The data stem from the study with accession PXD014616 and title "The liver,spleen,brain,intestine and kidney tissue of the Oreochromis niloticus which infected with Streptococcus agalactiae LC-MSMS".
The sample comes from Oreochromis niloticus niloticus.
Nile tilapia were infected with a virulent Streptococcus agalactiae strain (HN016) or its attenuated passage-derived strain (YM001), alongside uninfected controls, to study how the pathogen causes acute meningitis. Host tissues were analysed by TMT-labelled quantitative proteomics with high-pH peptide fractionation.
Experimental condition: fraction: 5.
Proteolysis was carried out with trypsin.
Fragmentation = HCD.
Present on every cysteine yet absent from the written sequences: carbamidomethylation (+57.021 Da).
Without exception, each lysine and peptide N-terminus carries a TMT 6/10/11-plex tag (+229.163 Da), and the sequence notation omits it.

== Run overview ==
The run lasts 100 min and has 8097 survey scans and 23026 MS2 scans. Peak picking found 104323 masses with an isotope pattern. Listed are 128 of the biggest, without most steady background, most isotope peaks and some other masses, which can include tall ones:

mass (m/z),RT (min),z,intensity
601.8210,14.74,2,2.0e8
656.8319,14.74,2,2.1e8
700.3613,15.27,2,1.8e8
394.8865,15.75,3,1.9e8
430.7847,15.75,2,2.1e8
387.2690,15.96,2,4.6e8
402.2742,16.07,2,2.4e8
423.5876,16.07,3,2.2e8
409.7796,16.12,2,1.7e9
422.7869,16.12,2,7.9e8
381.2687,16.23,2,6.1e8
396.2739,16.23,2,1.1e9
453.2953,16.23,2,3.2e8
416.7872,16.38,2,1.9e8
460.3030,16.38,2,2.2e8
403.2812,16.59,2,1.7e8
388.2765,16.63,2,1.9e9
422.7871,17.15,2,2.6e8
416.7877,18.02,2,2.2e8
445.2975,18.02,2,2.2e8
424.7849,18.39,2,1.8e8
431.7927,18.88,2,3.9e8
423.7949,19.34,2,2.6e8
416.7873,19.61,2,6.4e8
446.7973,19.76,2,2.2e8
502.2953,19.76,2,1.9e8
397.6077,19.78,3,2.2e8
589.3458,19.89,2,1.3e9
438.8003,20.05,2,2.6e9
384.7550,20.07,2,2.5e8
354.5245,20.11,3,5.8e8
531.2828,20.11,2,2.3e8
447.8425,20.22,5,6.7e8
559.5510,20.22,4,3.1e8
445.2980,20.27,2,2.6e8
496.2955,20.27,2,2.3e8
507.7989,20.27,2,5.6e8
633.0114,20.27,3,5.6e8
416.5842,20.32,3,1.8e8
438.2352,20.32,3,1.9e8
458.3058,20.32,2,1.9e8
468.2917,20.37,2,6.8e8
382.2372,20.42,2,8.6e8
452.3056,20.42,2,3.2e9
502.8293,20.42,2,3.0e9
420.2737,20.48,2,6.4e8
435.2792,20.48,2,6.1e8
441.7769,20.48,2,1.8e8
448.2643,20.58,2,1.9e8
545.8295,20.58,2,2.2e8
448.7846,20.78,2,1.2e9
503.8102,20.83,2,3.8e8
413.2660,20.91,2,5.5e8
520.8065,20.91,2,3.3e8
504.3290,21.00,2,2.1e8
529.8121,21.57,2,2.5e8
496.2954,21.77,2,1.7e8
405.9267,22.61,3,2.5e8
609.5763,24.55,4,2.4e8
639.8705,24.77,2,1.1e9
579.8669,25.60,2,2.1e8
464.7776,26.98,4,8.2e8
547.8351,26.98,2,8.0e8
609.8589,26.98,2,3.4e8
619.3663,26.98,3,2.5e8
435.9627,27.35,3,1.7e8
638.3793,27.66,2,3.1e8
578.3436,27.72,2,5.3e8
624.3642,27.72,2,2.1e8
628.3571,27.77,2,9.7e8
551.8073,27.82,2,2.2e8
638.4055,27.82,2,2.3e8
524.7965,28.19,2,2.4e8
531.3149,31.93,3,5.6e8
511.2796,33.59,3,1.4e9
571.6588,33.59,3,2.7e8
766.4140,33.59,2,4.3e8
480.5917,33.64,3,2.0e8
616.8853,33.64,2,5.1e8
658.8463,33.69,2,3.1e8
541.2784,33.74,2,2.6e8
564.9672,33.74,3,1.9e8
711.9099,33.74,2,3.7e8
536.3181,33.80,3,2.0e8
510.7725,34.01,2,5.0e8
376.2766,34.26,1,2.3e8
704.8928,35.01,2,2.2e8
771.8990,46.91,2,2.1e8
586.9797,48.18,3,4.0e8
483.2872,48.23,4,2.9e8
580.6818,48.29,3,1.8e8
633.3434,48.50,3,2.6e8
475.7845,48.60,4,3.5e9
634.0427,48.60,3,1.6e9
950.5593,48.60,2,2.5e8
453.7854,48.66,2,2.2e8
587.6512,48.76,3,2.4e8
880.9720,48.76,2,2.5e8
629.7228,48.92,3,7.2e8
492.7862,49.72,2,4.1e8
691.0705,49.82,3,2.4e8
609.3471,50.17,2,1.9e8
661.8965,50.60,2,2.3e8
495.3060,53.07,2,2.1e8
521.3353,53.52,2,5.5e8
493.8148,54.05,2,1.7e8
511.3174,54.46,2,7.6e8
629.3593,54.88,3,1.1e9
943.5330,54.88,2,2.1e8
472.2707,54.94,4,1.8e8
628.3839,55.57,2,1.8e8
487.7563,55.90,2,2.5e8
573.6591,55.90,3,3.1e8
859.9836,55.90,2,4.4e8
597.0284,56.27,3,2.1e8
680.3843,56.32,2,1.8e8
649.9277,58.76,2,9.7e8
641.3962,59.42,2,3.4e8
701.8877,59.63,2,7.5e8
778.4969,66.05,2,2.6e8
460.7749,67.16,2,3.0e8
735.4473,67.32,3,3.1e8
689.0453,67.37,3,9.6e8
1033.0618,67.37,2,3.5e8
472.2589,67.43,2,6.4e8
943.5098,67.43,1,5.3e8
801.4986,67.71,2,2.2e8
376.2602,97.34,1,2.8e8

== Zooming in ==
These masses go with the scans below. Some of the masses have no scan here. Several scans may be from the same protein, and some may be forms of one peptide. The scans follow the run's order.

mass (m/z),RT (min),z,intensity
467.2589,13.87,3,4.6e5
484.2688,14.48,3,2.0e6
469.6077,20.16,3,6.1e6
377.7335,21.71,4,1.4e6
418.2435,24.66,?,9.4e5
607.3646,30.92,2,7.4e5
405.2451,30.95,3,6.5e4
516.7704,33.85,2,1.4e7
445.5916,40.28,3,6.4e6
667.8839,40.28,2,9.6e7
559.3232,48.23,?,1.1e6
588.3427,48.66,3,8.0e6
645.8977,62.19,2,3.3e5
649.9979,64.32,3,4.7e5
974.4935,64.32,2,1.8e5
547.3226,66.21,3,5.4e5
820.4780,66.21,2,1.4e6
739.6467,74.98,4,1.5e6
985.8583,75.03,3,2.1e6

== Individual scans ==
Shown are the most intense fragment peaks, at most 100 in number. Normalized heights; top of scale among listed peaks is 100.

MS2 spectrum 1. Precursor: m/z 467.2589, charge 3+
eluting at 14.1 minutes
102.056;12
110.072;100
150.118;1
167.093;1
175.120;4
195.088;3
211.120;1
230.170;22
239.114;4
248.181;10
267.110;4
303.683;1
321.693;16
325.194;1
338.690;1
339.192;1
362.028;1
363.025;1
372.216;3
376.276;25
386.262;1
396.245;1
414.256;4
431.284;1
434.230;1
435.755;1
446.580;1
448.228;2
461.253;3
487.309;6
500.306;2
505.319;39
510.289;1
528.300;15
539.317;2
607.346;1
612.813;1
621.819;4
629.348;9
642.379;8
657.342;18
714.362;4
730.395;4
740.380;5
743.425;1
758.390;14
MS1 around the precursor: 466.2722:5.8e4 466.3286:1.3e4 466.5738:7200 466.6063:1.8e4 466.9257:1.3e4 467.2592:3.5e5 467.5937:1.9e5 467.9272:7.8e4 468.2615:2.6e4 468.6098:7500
Best hit: PSNETHEK, probability 99%
Source protein: glycogenin glucosyltransferase (LOC100711459, I3IWF4)
Peaks accounted for: 110.072: H immonium | 505.319: y2 | 376.276: y1 | 230.170: whole tag | 657.342: b4 | 321.693: y3²⁺ | 528.300: b3 | 758.390: b5 | 102.056: E immonium | 629.348: a4 | 642.379: y3 | 487.309: y2-H2O | 740.380: b5-H2O | 730.395: a5 | 414.256: b2 | 239.114: internal-TH | 267.110: internal-HE | 372.216: y4²⁺ | 461.253: prec-H2O³⁺ | 448.228: b6²⁺ | 500.306: a3 | 386.262: a2 | 510.289: b3-H2O | 396.245: b2-H2O | 211.120: internal-TH-CO | 743.425: y4

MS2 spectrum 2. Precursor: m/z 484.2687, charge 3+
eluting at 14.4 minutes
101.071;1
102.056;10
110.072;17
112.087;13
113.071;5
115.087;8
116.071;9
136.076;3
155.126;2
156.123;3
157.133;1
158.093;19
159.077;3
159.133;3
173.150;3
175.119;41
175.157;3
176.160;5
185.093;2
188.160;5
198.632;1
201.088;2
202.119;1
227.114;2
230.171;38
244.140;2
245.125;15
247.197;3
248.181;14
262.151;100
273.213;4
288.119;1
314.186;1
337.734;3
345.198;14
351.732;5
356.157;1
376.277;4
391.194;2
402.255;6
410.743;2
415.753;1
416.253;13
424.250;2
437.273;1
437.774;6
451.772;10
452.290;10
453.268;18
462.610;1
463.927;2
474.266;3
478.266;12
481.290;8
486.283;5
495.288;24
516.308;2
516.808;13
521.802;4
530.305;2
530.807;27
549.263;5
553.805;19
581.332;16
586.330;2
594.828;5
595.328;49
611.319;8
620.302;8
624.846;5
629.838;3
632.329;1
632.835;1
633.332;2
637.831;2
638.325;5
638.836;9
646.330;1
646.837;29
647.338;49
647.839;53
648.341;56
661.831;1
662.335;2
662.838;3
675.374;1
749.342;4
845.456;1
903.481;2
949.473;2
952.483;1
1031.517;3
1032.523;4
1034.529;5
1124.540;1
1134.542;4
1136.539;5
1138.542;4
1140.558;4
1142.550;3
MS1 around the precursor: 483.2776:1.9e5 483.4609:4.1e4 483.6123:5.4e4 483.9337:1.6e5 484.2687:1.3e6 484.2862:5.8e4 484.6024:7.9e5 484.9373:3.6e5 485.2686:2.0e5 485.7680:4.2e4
Best hit: DKEASAESR, probability 99%
Source protein: ADP-dependent glucokinase 2 (adpgk2, A0A669DZ79)
Peaks accounted for: 262.151: y2 | 595.328: b7²⁺ | 175.119: y1 | 230.171: whole tag | 530.807: b6²⁺ | 495.288: b5²⁺ | 158.093: y1-NH3 | 553.805: y8²⁺ | 245.125: y2-NH3 | 345.198: b1 | 416.253: b3²⁺ | 112.087: R-NH3 immonium | 478.266: prec-H2O³⁺ | 102.056: E immonium | 451.772: b4²⁺ | 620.302: y6 | 549.263: y5 | 486.283: b5-H2O²⁺ | 351.732: b2²⁺ | 521.802: b6-H2O²⁺ | 749.342: y7 | 159.077: internal-AS | 629.838: b8-H2O²⁺ | 244.140: y2-H2O | 201.088: internal-EA | 391.194: y3 | 288.119: internal-EAS

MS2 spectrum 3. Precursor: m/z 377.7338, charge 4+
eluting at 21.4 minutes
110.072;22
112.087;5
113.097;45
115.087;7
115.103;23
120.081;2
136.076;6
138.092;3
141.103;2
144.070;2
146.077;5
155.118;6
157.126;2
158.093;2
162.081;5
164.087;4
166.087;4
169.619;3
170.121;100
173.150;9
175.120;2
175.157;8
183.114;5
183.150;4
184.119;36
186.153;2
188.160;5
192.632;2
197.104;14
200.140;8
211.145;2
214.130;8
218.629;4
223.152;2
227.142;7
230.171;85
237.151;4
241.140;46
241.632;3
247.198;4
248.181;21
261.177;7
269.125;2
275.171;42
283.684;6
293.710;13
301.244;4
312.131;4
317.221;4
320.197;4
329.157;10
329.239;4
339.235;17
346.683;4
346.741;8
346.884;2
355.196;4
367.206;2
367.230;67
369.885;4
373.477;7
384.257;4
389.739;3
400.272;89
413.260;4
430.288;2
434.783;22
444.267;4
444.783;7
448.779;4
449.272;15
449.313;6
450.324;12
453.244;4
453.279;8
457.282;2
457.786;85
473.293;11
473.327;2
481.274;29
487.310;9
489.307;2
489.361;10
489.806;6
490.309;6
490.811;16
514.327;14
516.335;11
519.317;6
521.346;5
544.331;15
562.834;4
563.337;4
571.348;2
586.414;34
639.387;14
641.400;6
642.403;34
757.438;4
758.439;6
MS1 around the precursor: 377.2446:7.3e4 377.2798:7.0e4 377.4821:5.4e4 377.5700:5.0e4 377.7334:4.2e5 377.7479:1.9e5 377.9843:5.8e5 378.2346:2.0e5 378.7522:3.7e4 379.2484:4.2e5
Best hit: HNLN(deam)GRPLK, probability 98%
Source protein: Heterogeneous nuclear ribonucleoprotein M (HNRNPM, I3J012)
Peaks accounted for: 400.272: y5²⁺ | 457.786: y6²⁺ | 230.171: whole tag | 367.230: b1 | 241.140: b2²⁺ | 184.119: b1²⁺ | 586.414: y3 | 481.274: b2 | 110.072: H immonium | 339.235: a1 | 449.272: y6-NH3²⁺ | 514.327: y7²⁺ | 293.710: y3²⁺ | 489.361: y2 | 329.157: internal-N(deam)GR | 214.130: internal-GR | 453.279: a2 | 373.477: prec-NH3⁴⁺ | 112.087: R-NH3 immonium | 346.683: b4-NH3²⁺ | 563.337: y8-NH3²⁺ isotope | 355.196: b4²⁺ | 562.834: y8-NH3²⁺ | 453.244: b6-NH3²⁺ | 183.150: internal-PL-CO | 211.145: internal-PL | 571.348: y8²⁺

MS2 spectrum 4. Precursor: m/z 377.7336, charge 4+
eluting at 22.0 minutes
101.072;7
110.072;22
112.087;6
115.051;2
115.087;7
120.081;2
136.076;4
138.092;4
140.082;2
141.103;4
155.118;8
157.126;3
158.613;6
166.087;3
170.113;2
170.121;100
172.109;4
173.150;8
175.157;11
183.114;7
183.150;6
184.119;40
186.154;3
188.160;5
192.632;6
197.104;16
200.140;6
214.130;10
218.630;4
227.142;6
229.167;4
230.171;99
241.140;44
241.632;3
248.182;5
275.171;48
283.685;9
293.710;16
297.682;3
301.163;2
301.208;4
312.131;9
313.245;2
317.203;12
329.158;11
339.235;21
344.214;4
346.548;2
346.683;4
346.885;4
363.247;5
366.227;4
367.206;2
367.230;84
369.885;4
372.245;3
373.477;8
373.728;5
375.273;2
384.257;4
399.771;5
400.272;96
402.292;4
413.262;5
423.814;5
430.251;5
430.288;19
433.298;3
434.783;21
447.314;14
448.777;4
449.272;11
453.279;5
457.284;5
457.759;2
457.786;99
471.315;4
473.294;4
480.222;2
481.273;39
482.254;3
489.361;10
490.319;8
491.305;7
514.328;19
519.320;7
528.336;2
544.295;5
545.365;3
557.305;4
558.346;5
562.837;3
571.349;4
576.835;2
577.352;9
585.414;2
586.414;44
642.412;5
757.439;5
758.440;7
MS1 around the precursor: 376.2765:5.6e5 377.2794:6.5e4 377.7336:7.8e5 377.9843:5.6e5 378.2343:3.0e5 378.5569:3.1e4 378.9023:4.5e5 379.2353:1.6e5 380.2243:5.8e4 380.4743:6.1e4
The same precursor as scan 3. Recurring here: scan 3's b2²⁺, y2, y3, y3²⁺, y5²⁺, y6²⁺, y7²⁺ and y8²⁺.
Best hit: HNLN(deam)GRPLK, probability 98%
Source protein: Heterogeneous nuclear ribonucleoprotein M (HNRNPM, I3J012)
Peaks accounted for: 230.171: whole tag | 457.786: y6²⁺ | 400.272: y5²⁺ | 367.230: b1 | 241.140: b2²⁺ | 586.414: y3 | 184.119: b1²⁺ | 481.273: b2 | 110.072: H immonium | 339.235: a1 | 514.328: y7²⁺ | 293.710: y3²⁺ | 449.272: y6-NH3²⁺ | 329.158: internal-N(deam)GR | 489.361: y2 | 214.130: internal-GR | 373.477: prec-NH3⁴⁺ | 112.087: R-NH3 immonium | 363.247: y4-NH3²⁺ | 453.279: a2 | 373.728: prec-NH3⁴⁺ isotope | 346.683: b4-NH3²⁺ | 571.349: y8²⁺ | 562.837: y8-NH3²⁺ | 297.682: b3²⁺

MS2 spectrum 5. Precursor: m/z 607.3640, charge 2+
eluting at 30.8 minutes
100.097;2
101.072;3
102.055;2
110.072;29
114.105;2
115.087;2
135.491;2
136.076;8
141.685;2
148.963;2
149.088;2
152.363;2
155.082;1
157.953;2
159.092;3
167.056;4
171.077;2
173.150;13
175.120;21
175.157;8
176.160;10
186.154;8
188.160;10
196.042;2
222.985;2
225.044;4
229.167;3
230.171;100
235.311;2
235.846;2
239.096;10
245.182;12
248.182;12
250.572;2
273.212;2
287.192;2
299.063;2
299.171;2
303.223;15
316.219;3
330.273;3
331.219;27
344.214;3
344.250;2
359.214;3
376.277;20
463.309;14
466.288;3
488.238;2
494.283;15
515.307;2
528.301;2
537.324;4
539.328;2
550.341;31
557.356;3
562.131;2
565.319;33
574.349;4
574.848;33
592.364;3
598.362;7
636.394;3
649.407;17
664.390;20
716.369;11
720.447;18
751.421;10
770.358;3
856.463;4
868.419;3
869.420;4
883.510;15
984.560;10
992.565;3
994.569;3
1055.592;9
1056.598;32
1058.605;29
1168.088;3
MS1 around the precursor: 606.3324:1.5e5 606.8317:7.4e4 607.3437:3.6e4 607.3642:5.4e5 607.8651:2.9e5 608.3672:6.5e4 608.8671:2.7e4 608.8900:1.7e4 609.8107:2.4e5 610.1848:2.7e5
Best hit: TYAVSSK, probability 99%
Source protein: Charged multivesicular body protein 2Ba (CHMP2B, A0A669CAL2)
Peaks accounted for: 230.171: whole tag | 565.319: b3 | 550.341: y3 | 331.219: b1 | 664.390: b4 | 376.277: y1 | 720.447: y5 | 649.407: y4 | 303.223: a1 | 883.510: y6 | 494.283: b2 | 463.309: y2 | 751.421: b5 | 136.076: Y immonium | 598.362: prec-H2O²⁺ | 537.324: a3 | 636.394: a4 | 466.288: a2

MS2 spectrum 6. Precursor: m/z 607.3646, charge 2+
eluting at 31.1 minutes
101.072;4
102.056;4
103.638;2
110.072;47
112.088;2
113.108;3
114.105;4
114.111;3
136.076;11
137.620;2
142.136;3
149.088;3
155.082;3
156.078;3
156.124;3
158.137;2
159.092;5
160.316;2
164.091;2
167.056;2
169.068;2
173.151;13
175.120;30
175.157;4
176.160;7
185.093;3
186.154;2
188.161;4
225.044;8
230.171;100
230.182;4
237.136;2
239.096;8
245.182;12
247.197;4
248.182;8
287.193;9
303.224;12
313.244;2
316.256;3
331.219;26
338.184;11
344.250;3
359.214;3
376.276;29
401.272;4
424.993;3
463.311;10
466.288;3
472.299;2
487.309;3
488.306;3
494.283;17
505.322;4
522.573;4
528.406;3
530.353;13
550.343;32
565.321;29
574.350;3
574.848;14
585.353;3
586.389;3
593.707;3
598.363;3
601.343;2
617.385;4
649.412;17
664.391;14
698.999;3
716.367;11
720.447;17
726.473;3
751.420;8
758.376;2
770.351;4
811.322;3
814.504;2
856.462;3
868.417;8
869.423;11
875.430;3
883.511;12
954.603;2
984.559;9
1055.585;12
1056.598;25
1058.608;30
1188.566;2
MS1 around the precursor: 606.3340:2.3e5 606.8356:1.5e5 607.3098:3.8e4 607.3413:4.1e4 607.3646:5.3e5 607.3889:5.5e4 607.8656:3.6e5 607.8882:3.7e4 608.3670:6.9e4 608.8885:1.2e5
Same precursor as scan 5 and at about the same time. The peaks in common include that scan's b4, b5, y1, y2, y3, y4, y5 and y6.
Best hit: TYAVSSK, probability 99%
Source protein: Charged multivesicular body protein 2Ba (CHMP2B, A0A669CAL2)
Peaks accounted for: 230.171: whole tag | 550.343: y3 | 376.276: y1 | 565.321: b3 | 331.219: b1 | 494.283: b2 | 649.412: y4 | 720.447: y5 | 664.391: b4 | 883.511: y6 | 303.224: a1 | 136.076: Y immonium | 463.311: y2 | 751.420: b5 | 598.363: prec-H2O²⁺ | 466.288: a2

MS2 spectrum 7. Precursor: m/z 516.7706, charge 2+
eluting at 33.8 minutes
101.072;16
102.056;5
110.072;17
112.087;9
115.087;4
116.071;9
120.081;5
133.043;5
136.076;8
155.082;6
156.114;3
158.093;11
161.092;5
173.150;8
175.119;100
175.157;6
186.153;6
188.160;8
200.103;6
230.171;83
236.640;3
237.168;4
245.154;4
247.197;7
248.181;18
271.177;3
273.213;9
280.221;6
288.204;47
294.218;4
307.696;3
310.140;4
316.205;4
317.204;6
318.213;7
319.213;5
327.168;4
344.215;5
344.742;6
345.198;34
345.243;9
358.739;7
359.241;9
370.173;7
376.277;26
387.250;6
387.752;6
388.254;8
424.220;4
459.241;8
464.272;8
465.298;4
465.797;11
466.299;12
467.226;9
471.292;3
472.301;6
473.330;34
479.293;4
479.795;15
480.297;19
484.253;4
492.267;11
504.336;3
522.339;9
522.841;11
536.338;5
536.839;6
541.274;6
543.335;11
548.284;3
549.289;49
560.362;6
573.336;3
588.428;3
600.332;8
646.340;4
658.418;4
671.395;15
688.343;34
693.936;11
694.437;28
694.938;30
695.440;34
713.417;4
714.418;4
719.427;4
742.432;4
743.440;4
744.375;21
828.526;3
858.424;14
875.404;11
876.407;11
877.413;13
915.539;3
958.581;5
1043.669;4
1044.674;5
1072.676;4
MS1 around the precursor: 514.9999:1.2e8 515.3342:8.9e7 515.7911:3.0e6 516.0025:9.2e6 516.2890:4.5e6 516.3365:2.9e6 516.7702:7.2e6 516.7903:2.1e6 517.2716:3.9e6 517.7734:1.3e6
Best hit: DFGPPDR, probability 90%
Source protein: Heterogeneous nuclear ribonucleoprotein M (HNRNPM, I3J012)
Peaks accounted for: 175.119: y1 | 230.171: whole tag | 549.289: b3 | 688.343: y6 | 345.198: b1 | 858.424: b6 | 492.267: b2 | 158.093: y1-NH3 | 467.226: y4-NH3 | 112.087: R-NH3 immonium | 464.272: a2 | 370.173: y3-NH3 | 317.204: a1 | 541.274: y5 | 120.081: F immonium | 484.253: y4 | 310.140: internal-PPD | 646.340: b4

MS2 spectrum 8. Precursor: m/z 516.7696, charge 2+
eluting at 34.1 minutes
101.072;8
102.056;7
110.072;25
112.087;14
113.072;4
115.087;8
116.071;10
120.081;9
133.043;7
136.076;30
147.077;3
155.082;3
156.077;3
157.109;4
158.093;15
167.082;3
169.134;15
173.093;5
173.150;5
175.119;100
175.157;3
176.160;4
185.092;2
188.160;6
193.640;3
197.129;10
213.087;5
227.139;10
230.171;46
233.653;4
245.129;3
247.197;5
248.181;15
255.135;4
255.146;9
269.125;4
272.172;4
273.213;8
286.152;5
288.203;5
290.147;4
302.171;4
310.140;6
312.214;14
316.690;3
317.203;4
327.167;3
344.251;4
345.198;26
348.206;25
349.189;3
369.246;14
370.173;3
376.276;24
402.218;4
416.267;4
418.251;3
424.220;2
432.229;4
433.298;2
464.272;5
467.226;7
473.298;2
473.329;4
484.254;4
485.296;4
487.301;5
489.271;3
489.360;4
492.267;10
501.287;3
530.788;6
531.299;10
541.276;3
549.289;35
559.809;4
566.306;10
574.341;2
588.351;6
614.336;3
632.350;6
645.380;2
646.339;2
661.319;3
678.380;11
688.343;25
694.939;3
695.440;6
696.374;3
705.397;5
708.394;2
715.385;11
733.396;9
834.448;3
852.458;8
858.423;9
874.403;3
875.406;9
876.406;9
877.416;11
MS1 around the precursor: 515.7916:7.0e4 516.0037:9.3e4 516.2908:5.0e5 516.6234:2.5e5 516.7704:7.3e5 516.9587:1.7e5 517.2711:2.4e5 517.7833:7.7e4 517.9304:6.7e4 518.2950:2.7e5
The same precursor as scan 7 and at about the same time. Recurring here: scan 7's b2, b3, b4, b6, y1, y4, y5 and y6.
Best hit: DFGPPDR, probability 99%
Source protein: Heterogeneous nuclear ribonucleoprotein M (HNRNPM, I3J012)
Peaks accounted for: 175.119: y1 | 230.171: whole tag | 549.289: b3 | 345.198: b1 | 688.343: y6 | 158.093: y1-NH3 | 112.087: R-NH3 immonium | 492.267: b2 | 858.423: b6 | 120.081: F immonium | 467.226: y4-NH3 | 310.140: internal-PPD | 464.272: a2 | 317.203: a1 | 157.109: y1-H2O | 484.254: y4 | 290.147: y2 | 541.276: y5 | 370.173: y3-NH3 | 646.339: b4

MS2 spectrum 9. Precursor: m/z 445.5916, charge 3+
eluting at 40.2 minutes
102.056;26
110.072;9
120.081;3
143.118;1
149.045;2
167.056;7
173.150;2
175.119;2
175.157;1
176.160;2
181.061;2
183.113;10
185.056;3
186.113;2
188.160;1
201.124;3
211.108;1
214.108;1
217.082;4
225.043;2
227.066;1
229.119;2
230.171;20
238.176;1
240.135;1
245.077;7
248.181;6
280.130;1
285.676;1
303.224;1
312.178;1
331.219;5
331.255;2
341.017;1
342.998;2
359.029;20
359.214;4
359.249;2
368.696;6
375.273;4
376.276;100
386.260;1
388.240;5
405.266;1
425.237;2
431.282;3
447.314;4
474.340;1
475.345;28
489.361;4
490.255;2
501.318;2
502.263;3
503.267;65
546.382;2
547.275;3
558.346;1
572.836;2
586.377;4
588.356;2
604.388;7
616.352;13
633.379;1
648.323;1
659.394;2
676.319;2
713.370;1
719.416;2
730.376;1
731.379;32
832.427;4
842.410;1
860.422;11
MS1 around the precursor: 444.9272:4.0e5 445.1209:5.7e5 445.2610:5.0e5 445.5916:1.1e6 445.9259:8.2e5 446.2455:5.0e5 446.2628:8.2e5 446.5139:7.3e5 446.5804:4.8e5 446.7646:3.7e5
Best hit: TGDLDEVK, probability 99%
Source protein: Myotrophin (MTPN, A0A669CB14)
Peaks accounted for: 376.276: y1 | 503.267: b3 | 731.379: b5 | 475.345: y2 | 102.056: E immonium | 230.171: whole tag | 616.352: b4 | 860.422: b6 | 604.388: y3 | 245.077: internal-DE | 388.240: b2 | 331.219: b1 | 217.082: internal-DE-CO | 832.427: a6 | 586.377: y3-H2O | 201.124: internal-DL-CO | 229.119: internal-DL | 359.249: y1-NH3 | 719.416: y4 | 588.356: a4 | 842.410: b6-H2O | 713.370: b5-H2O | 238.176: y2²⁺ | 227.066: internal-DE-H2O | 303.224: a1

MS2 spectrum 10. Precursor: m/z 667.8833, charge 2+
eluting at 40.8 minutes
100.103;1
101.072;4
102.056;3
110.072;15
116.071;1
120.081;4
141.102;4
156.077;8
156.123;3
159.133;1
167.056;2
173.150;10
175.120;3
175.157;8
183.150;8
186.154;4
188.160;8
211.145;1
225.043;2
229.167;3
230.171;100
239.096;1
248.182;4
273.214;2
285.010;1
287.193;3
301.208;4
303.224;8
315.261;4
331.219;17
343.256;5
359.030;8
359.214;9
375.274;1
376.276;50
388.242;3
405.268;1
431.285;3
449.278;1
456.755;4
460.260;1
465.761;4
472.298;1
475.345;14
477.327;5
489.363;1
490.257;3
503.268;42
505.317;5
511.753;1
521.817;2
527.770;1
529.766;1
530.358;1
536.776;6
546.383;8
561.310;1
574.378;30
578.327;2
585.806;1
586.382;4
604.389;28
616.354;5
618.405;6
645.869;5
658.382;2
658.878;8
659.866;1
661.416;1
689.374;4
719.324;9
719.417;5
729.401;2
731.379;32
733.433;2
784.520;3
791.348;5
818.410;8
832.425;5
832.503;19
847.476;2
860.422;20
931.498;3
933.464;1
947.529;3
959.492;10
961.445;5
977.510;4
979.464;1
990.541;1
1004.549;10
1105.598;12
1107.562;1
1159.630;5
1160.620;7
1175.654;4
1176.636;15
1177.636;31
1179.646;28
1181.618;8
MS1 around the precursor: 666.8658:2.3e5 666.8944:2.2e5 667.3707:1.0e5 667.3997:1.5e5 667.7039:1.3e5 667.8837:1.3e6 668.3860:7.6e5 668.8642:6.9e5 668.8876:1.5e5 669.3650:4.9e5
Same neutral mass as scan 9, in a different charge state. Shared peaks include that scan's b3, b4, b5, b6, y1, y2, y3 and y4.
Best hit: TGDLDEVK, probability 99%
Source protein: Myotrophin (MTPN, A0A669CB14)
Peaks accounted for: 230.171: whole tag | 376.276: y1 | 503.268: b3 | 731.379: b5 | 604.389: y3 | 860.422: b6 | 832.503: y5 | 331.219: b1 | 475.345: y2 | 959.492: b7 | 1004.549: y7 | 658.878: prec-H2O²⁺ | 303.224: a1 | 719.417: y4 | 832.425: a6 | 616.354: b4 | 586.382: y3-H2O | 388.242: b2 | 931.498: a7 | 102.056: E immonium | 947.529: y6

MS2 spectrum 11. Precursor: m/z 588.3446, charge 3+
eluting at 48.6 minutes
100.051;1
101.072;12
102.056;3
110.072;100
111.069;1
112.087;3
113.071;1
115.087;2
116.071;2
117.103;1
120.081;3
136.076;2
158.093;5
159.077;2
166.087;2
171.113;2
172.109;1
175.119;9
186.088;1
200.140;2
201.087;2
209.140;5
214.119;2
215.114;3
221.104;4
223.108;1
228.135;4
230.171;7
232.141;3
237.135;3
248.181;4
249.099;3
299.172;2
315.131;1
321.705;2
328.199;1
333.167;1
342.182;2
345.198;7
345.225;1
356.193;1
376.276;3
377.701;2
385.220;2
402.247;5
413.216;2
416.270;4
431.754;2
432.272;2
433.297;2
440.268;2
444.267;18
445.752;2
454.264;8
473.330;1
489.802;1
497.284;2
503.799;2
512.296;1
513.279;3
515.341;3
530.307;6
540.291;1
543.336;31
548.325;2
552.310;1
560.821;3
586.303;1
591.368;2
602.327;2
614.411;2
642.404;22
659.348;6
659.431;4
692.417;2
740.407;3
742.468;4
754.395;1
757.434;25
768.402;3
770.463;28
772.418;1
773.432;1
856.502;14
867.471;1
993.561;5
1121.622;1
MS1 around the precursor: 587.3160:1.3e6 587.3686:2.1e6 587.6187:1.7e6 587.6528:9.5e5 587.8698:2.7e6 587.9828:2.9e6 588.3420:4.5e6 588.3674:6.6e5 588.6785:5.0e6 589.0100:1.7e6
Best hit: DVVVQHVNIQGLGR, probability 99%
Source protein: Sorting and assembly machinery component 50 homolog, like (SAMM50, I3K1V5)
Peaks accounted for: 110.072: H immonium | 543.336: b3 | 770.463: b5 | 757.434: y7 | 642.404: b4 | 444.267: b2 | 856.502: y8 | 101.072: Q immonium | 175.119: y1 | 454.264: b6²⁺ | 345.198: b1 | 230.171: whole tag | 530.307: y5 | 993.561: y9 | 209.140: internal-HV-CO | 402.247: y4 | 158.093: y1-NH3 | 416.270: a2 | 742.468: a5 | 228.135: internal-VQ | 215.114: y2-NH3 | 560.821: b8²⁺ | 513.279: y5-NH3 | 740.407: y7-NH3 | 112.087: R-NH3 immonium | 237.135: internal-HV | 515.341: a3 | 232.141: y2 | 200.140: internal-VQ-CO | 214.119: internal-VN | 445.752: b6-NH3²⁺ | 614.411: a4 | 503.799: b7²⁺ | 171.113: internal-GL | 299.172: internal-IQG | 413.216: internal-NIQG | 497.284: y9²⁺ | 385.220: y4-NH3 | 328.199: y3-NH3 | 552.310: b8-NH3²⁺ | 186.088: internal-QG | 345.225: y3 | 356.193: internal-NIQ | 1121.622: y10

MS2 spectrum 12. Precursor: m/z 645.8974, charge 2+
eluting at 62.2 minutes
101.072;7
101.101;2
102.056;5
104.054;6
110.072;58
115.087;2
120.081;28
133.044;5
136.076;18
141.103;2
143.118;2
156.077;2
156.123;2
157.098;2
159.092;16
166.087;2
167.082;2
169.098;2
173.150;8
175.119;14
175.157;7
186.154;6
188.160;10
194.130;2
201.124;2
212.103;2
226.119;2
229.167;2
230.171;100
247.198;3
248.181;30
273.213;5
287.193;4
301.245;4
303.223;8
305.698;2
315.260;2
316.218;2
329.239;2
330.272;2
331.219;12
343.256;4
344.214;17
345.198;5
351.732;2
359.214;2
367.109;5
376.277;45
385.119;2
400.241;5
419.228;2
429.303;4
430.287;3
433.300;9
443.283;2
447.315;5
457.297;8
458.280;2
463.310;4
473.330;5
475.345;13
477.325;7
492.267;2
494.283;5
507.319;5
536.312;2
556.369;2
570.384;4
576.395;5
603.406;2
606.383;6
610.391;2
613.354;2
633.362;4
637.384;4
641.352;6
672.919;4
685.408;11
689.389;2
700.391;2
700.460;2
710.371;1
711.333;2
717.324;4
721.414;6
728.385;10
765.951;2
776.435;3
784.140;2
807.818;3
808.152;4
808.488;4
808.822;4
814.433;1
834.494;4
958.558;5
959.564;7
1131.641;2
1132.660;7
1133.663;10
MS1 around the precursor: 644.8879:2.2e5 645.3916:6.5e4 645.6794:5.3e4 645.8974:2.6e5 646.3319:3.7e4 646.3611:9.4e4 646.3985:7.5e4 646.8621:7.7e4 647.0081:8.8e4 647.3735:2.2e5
Best hit: NLIDVMK, probability 99%
Source protein: Sorting and assembly machinery component 50 homolog, like (SAMM50, I3K1V5)
Peaks accounted for: 230.171: whole tag | 376.277: y1 | 344.214: b1 | 685.408: b4 | 457.297: b2 | 104.054: M immonium | 606.383: y3 | 721.414: y4 | 507.319: y2 | 834.494: y5 | 570.384: b3 | 637.384: prec-NH3²⁺ | 429.303: a2 | 316.218: a1

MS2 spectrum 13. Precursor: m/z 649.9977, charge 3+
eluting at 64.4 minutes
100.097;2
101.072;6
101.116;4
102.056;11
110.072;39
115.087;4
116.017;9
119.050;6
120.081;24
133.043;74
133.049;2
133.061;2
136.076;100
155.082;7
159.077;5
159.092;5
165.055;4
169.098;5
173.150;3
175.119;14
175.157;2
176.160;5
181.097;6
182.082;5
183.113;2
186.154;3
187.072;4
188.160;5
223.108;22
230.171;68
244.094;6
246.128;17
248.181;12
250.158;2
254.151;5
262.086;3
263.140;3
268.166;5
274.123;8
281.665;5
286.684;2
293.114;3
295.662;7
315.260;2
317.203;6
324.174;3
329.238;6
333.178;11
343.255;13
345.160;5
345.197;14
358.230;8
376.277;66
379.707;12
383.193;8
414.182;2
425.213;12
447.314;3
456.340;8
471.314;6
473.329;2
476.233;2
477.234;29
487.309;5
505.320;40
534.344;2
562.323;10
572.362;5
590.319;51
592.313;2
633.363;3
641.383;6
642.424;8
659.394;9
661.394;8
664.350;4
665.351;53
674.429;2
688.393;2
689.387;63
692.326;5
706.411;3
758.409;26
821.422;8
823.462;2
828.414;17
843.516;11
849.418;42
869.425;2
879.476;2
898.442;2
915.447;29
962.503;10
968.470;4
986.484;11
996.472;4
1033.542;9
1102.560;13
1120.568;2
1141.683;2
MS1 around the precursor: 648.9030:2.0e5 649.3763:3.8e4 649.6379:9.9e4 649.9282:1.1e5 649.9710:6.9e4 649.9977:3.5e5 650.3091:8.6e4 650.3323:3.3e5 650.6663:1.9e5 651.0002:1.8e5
Best hit: SCLVCLASYCEK, probability 99%
Source protein: Tripartite motif-containing protein 16-like (LOC109195524, A0A669DPP5)
Peaks accounted for: 136.076: Y immonium | 133.043: C(cam) immonium | 230.171: whole tag | 376.277: y1 | 689.387: b4 | 665.351: y3 | 590.319: b3 | 849.418: b5 | 505.320: y2 | 477.234: b2 | 915.447: y5 | 828.414: y4 | 246.128: internal-CL-CO | 1102.560: b8-H2O | 333.178: y3²⁺ | 986.484: y6 | 102.056: E immonium | 562.323: a3 | 962.503: b6 | 1033.542: b7 | 821.422: a5 | 661.394: a4 | 274.123: internal-CL | 317.203: b1 | 487.309: y2-H2O | 159.077: internal-AS | 345.160: internal-CLA | 968.470: y6-H2O | 324.174: y3-H2O²⁺ | 1120.568: b8

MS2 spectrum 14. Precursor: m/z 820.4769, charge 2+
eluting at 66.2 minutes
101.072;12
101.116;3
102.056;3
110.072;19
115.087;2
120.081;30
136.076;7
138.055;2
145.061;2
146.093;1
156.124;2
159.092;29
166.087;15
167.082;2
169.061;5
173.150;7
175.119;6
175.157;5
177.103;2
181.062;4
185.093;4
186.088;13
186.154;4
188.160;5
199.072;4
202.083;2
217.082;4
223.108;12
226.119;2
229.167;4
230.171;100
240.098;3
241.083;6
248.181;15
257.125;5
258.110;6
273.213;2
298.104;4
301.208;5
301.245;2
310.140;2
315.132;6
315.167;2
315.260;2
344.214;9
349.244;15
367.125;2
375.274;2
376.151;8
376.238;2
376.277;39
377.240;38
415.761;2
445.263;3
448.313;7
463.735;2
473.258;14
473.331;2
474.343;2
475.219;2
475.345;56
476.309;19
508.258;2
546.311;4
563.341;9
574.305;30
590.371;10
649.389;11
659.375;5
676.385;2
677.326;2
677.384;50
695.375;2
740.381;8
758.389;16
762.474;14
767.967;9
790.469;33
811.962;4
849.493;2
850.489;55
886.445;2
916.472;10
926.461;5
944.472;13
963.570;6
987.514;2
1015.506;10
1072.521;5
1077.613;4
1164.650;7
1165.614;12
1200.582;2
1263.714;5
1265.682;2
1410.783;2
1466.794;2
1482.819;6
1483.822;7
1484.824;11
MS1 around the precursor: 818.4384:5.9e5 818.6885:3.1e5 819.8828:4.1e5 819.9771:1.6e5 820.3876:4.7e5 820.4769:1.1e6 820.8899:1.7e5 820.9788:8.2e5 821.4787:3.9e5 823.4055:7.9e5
Best hit: FVSNIPYDVK, probability 99%
Source protein: Heterogeneous nuclear ribonucleoprotein M (HNRNPM, I3J012)
Peaks accounted for: 230.171: whole tag | 475.345: y2 | 850.489: y5 | 677.384: b4 | 376.277: y1 | 377.240: b1 | 790.469: b5 | 120.081: F immonium | 476.309: b2 | 349.244: a1 | 762.474: a5 | 1165.614: b8 | 649.389: a4 | 590.371: y3 | 563.341: b3 | 376.151: internal-PYD | 448.313: a2 | 136.076: Y immonium | 1164.650: y8 | 963.570: y6 | 1263.714: y9 | 659.375: b4-H2O | 1077.613: y7 | 811.962: prec-NH3²⁺ | 315.167: internal-SNI | 475.219: internal-PYDV | 202.083: internal-SN

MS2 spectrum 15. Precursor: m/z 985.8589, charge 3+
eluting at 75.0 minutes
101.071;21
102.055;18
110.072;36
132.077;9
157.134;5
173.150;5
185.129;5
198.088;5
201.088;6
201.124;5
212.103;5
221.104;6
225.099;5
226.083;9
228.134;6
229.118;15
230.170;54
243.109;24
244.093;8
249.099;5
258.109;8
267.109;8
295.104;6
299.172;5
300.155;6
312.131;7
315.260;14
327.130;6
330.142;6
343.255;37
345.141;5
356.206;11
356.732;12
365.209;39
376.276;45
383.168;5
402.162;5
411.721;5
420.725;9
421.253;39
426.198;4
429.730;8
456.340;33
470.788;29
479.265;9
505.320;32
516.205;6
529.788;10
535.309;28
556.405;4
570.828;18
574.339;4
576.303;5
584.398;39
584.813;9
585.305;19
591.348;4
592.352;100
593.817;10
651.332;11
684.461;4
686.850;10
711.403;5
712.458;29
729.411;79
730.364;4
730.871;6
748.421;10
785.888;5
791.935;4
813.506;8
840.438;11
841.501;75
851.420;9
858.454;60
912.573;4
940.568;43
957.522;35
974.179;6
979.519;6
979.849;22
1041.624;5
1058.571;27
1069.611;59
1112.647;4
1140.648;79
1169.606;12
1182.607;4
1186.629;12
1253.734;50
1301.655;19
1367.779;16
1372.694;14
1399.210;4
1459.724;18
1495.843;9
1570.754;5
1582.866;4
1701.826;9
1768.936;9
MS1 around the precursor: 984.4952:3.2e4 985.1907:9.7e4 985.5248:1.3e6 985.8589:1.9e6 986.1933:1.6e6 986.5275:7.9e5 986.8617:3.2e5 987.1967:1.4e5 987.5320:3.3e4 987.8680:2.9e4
Best hit: LLQQEVEAINQSADQTVEHSEK isolated at M+1, probability 99%
Source protein: Tripartite motif-containing protein 16-like (LOC109195524, A0A669DPP5)
Peaks accounted for: 592.352: y3 | 1140.648: b8 | 729.411: y4 | 841.501: b5 | 858.454: y5 | 1069.611: b7 | 230.170: whole tag | 1253.734: b9 | 376.276: y1 | 940.568: b6 | 365.209: y4²⁺ | 584.398: b3 | 343.255: b1 | 110.072: H immonium | 957.522: y6 | 456.340: b2 | 505.320: y2 | 712.458: b4 | 1058.571: y7 | 243.109: internal-NQ | 979.849: prec-NH3³⁺ | 101.071: Q immonium | 585.305: y8-NH3²⁺ | 1301.655: y9 | 1459.724: y11 | 102.055: E immonium | 1367.779: b10 | 229.118: internal-EV | 315.260: a1 | 1372.694: y10 | 1186.629: y8 | 1169.606: y8-NH3 | 651.332: y9²⁺ | 840.438: y5-H2O | 356.206: y4-H2O²⁺ | 529.788: y7²⁺ | 686.850: y10²⁺ | 593.817: y8²⁺ | 479.265: y6²⁺ | 1495.843: b11 | 584.813: y8-H2O²⁺ | 420.725: y5-H2O²⁺ | 1701.826: y13 | 1768.936: b14 | 851.420: y13²⁺ | 258.109: internal-QE | 267.109: internal-EH | 429.730: y5²⁺ | 244.093: internal-DQ | 813.506: a5 | 312.131: internal-NQS-H2O | 330.142: internal-NQS | 730.871: y11²⁺ isotope | 327.130: internal-DQT-H2O | 228.134: internal-IN | 201.088: internal-EA | 979.519: prec-H2O³⁺ | 300.155: internal-VEA | 785.888: y12-NH3²⁺ | 225.099: internal-HS | 249.099: internal-EH-H2O | 157.134: internal-AI-CO | 201.124: internal-TV | 1570.754: y12-NH3 | 185.129: internal-AI | 402.162: internal-QSAD | 299.172: internal-AIN | 711.403: y4-H2O | 345.141: internal-DQT | 912.573: a6 | 556.405: a3 | 730.364: y11²⁺ | 1112.647: a8 | 574.339: y3-H2O | 684.461: a4 | 1582.866: b12

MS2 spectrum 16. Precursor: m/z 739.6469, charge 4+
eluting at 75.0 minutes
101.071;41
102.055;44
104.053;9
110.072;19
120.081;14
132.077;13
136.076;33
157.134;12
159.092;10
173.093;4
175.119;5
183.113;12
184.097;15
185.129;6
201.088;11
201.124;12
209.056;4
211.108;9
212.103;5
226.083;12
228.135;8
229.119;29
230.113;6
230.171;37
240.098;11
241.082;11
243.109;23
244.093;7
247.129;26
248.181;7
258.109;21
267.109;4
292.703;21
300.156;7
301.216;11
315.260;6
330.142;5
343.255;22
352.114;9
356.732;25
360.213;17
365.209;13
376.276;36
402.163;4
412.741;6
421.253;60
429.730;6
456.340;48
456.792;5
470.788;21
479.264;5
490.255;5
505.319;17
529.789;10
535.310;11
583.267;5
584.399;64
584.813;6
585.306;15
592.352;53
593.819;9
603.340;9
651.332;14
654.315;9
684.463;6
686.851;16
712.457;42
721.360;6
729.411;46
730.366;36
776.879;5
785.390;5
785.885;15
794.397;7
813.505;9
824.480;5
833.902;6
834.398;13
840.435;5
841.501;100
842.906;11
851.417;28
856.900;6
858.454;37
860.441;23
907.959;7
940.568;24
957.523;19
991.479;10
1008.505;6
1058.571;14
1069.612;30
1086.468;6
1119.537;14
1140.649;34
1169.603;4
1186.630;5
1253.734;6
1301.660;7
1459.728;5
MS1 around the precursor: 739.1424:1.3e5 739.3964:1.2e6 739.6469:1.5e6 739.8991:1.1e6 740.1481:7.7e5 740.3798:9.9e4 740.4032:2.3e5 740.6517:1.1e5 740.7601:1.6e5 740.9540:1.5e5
Best hit: LLQQEVEAINQSADQTVEHSEK isolated at M+1, probability 99%
Source protein: Tripartite motif-containing protein 16-like (LOC109195524, A0A669DPP5)
Peaks accounted for: 841.501: b5 | 584.399: b3 | 592.352: y3 | 456.340: b2 | 729.411: y4 | 102.055: E immonium | 712.457: b4 | 101.071: Q immonium | 230.171: whole tag | 858.454: y5 | 730.366: y11²⁺ | 376.276: y1 | 1140.649: b8 | 1069.612: b7 | 229.119: internal-EV | 851.417: y13²⁺ | 940.568: b6 | 243.109: internal-NQ | 343.255: b1 | 258.109: internal-QE | 957.523: y6 | 110.072: H immonium | 505.319: y2 | 686.851: y10²⁺ | 785.885: y12-NH3²⁺ | 585.306: y8-NH3²⁺ | 1058.571: y7 | 651.332: y9²⁺ | 365.209: y4²⁺ | 157.134: internal-AI-CO | 183.113: internal-TV-H2O | 201.124: internal-TV | 240.098: internal-QE-H2O | 201.088: internal-EA | 842.906: y13-NH3²⁺ | 529.789: y7²⁺ | 813.505: a5 | 593.819: y8²⁺ | 211.108: internal-EV-H2O | 228.135: internal-IN | 244.093: internal-DQ | 300.156: internal-VEA | 907.959: y14²⁺ | 794.397: y12²⁺ | 1301.660: y9 | 185.129: internal-AI | 684.463: a4 | 721.360: y11-H2O²⁺ | 429.730: y5²⁺ | 315.260: a1 | 584.813: y8-H2O²⁺ | 1253.734: b9 | 230.113: internal-QT | 330.142: internal-NQS | 1459.728: y11 | 212.103: internal-QT-H2O | 785.390: y12-H2O²⁺ | 1186.630: y8 | 479.264: y6²⁺ | 824.480: b5-NH3 | 402.163: internal-QSAD | 1169.603: y8-NH3 | 267.109: internal-EH | 173.093: internal-EA-CO

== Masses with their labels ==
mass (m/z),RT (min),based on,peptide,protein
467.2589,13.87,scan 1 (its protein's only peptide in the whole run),PSNETHEK,glycogenin glucosyltransferase (I3IWF4) (rests on one peptide)
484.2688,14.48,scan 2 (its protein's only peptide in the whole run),DKEASAESR,adpgk2 (rests on one peptide)
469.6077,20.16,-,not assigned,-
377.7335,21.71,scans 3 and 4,HNLN(deam)GRPLK,HNRNPM
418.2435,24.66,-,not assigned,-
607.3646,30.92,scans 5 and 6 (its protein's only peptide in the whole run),TYAVSSK,CHMP2B (rests on one peptide)
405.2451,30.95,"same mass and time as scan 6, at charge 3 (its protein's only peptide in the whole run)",TYAVSSK,CHMP2B (rests on one peptide)
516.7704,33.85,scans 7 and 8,DFGPPDR,HNRNPM
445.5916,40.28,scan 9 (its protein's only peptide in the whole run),TGDLDEVK,MTPN (rests on one peptide)
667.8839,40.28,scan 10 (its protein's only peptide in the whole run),TGDLDEVK,MTPN (rests on one peptide)
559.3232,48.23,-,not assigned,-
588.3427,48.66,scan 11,DVVVQHVNIQGLGR,SAMM50
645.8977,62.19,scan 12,NLIDVMK,SAMM50
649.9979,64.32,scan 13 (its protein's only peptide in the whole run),SCLVCLASYCEK,Tripartite motif-containing protein 16-like (A0A669DPP5) (rests on one peptide)
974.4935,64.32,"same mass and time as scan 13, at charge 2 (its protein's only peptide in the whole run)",SCLVCLASYCEK,Tripartite motif-containing protein 16-like (A0A669DPP5) (rests on one peptide)
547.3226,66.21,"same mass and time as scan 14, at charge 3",FVSNIPYDVK,HNRNPM
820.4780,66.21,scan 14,FVSNIPYDVK,HNRNPM
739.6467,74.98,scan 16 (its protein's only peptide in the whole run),LLQQEVEAINQSADQTVEHSEK isolated at M+1,Tripartite motif-containing protein 16-like (A0A669DPP5) (rests on one peptide)
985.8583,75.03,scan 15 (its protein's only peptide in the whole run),LLQQEVEAINQSADQTVEHSEK isolated at M+1,Tripartite motif-containing protein 16-like (A0A669DPP5) (rests on one peptide)

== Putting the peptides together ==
- Scans 3, 4, 7, 8 and 14: 3 peptides of Heterogeneous nuclear ribonucleoprotein M (HNRNPM, I3J012). These scans cover residues 53-62, 110-118 and 286-292 of its 679 residues.
- Scans 11 and 12: 2 peptides of Sorting and assembly machinery component 50 homolog, like (SAMM50, I3K1V5). These scans cover residues 45-58 and 76-82 of its 470 residues.
- Scans 13, 15 and 16: 2 peptides of Tripartite motif-containing protein 16-like (LOC109195524, A0A669DPP5). These scans cover residues 111-122 and 216-237 of its 554 residues.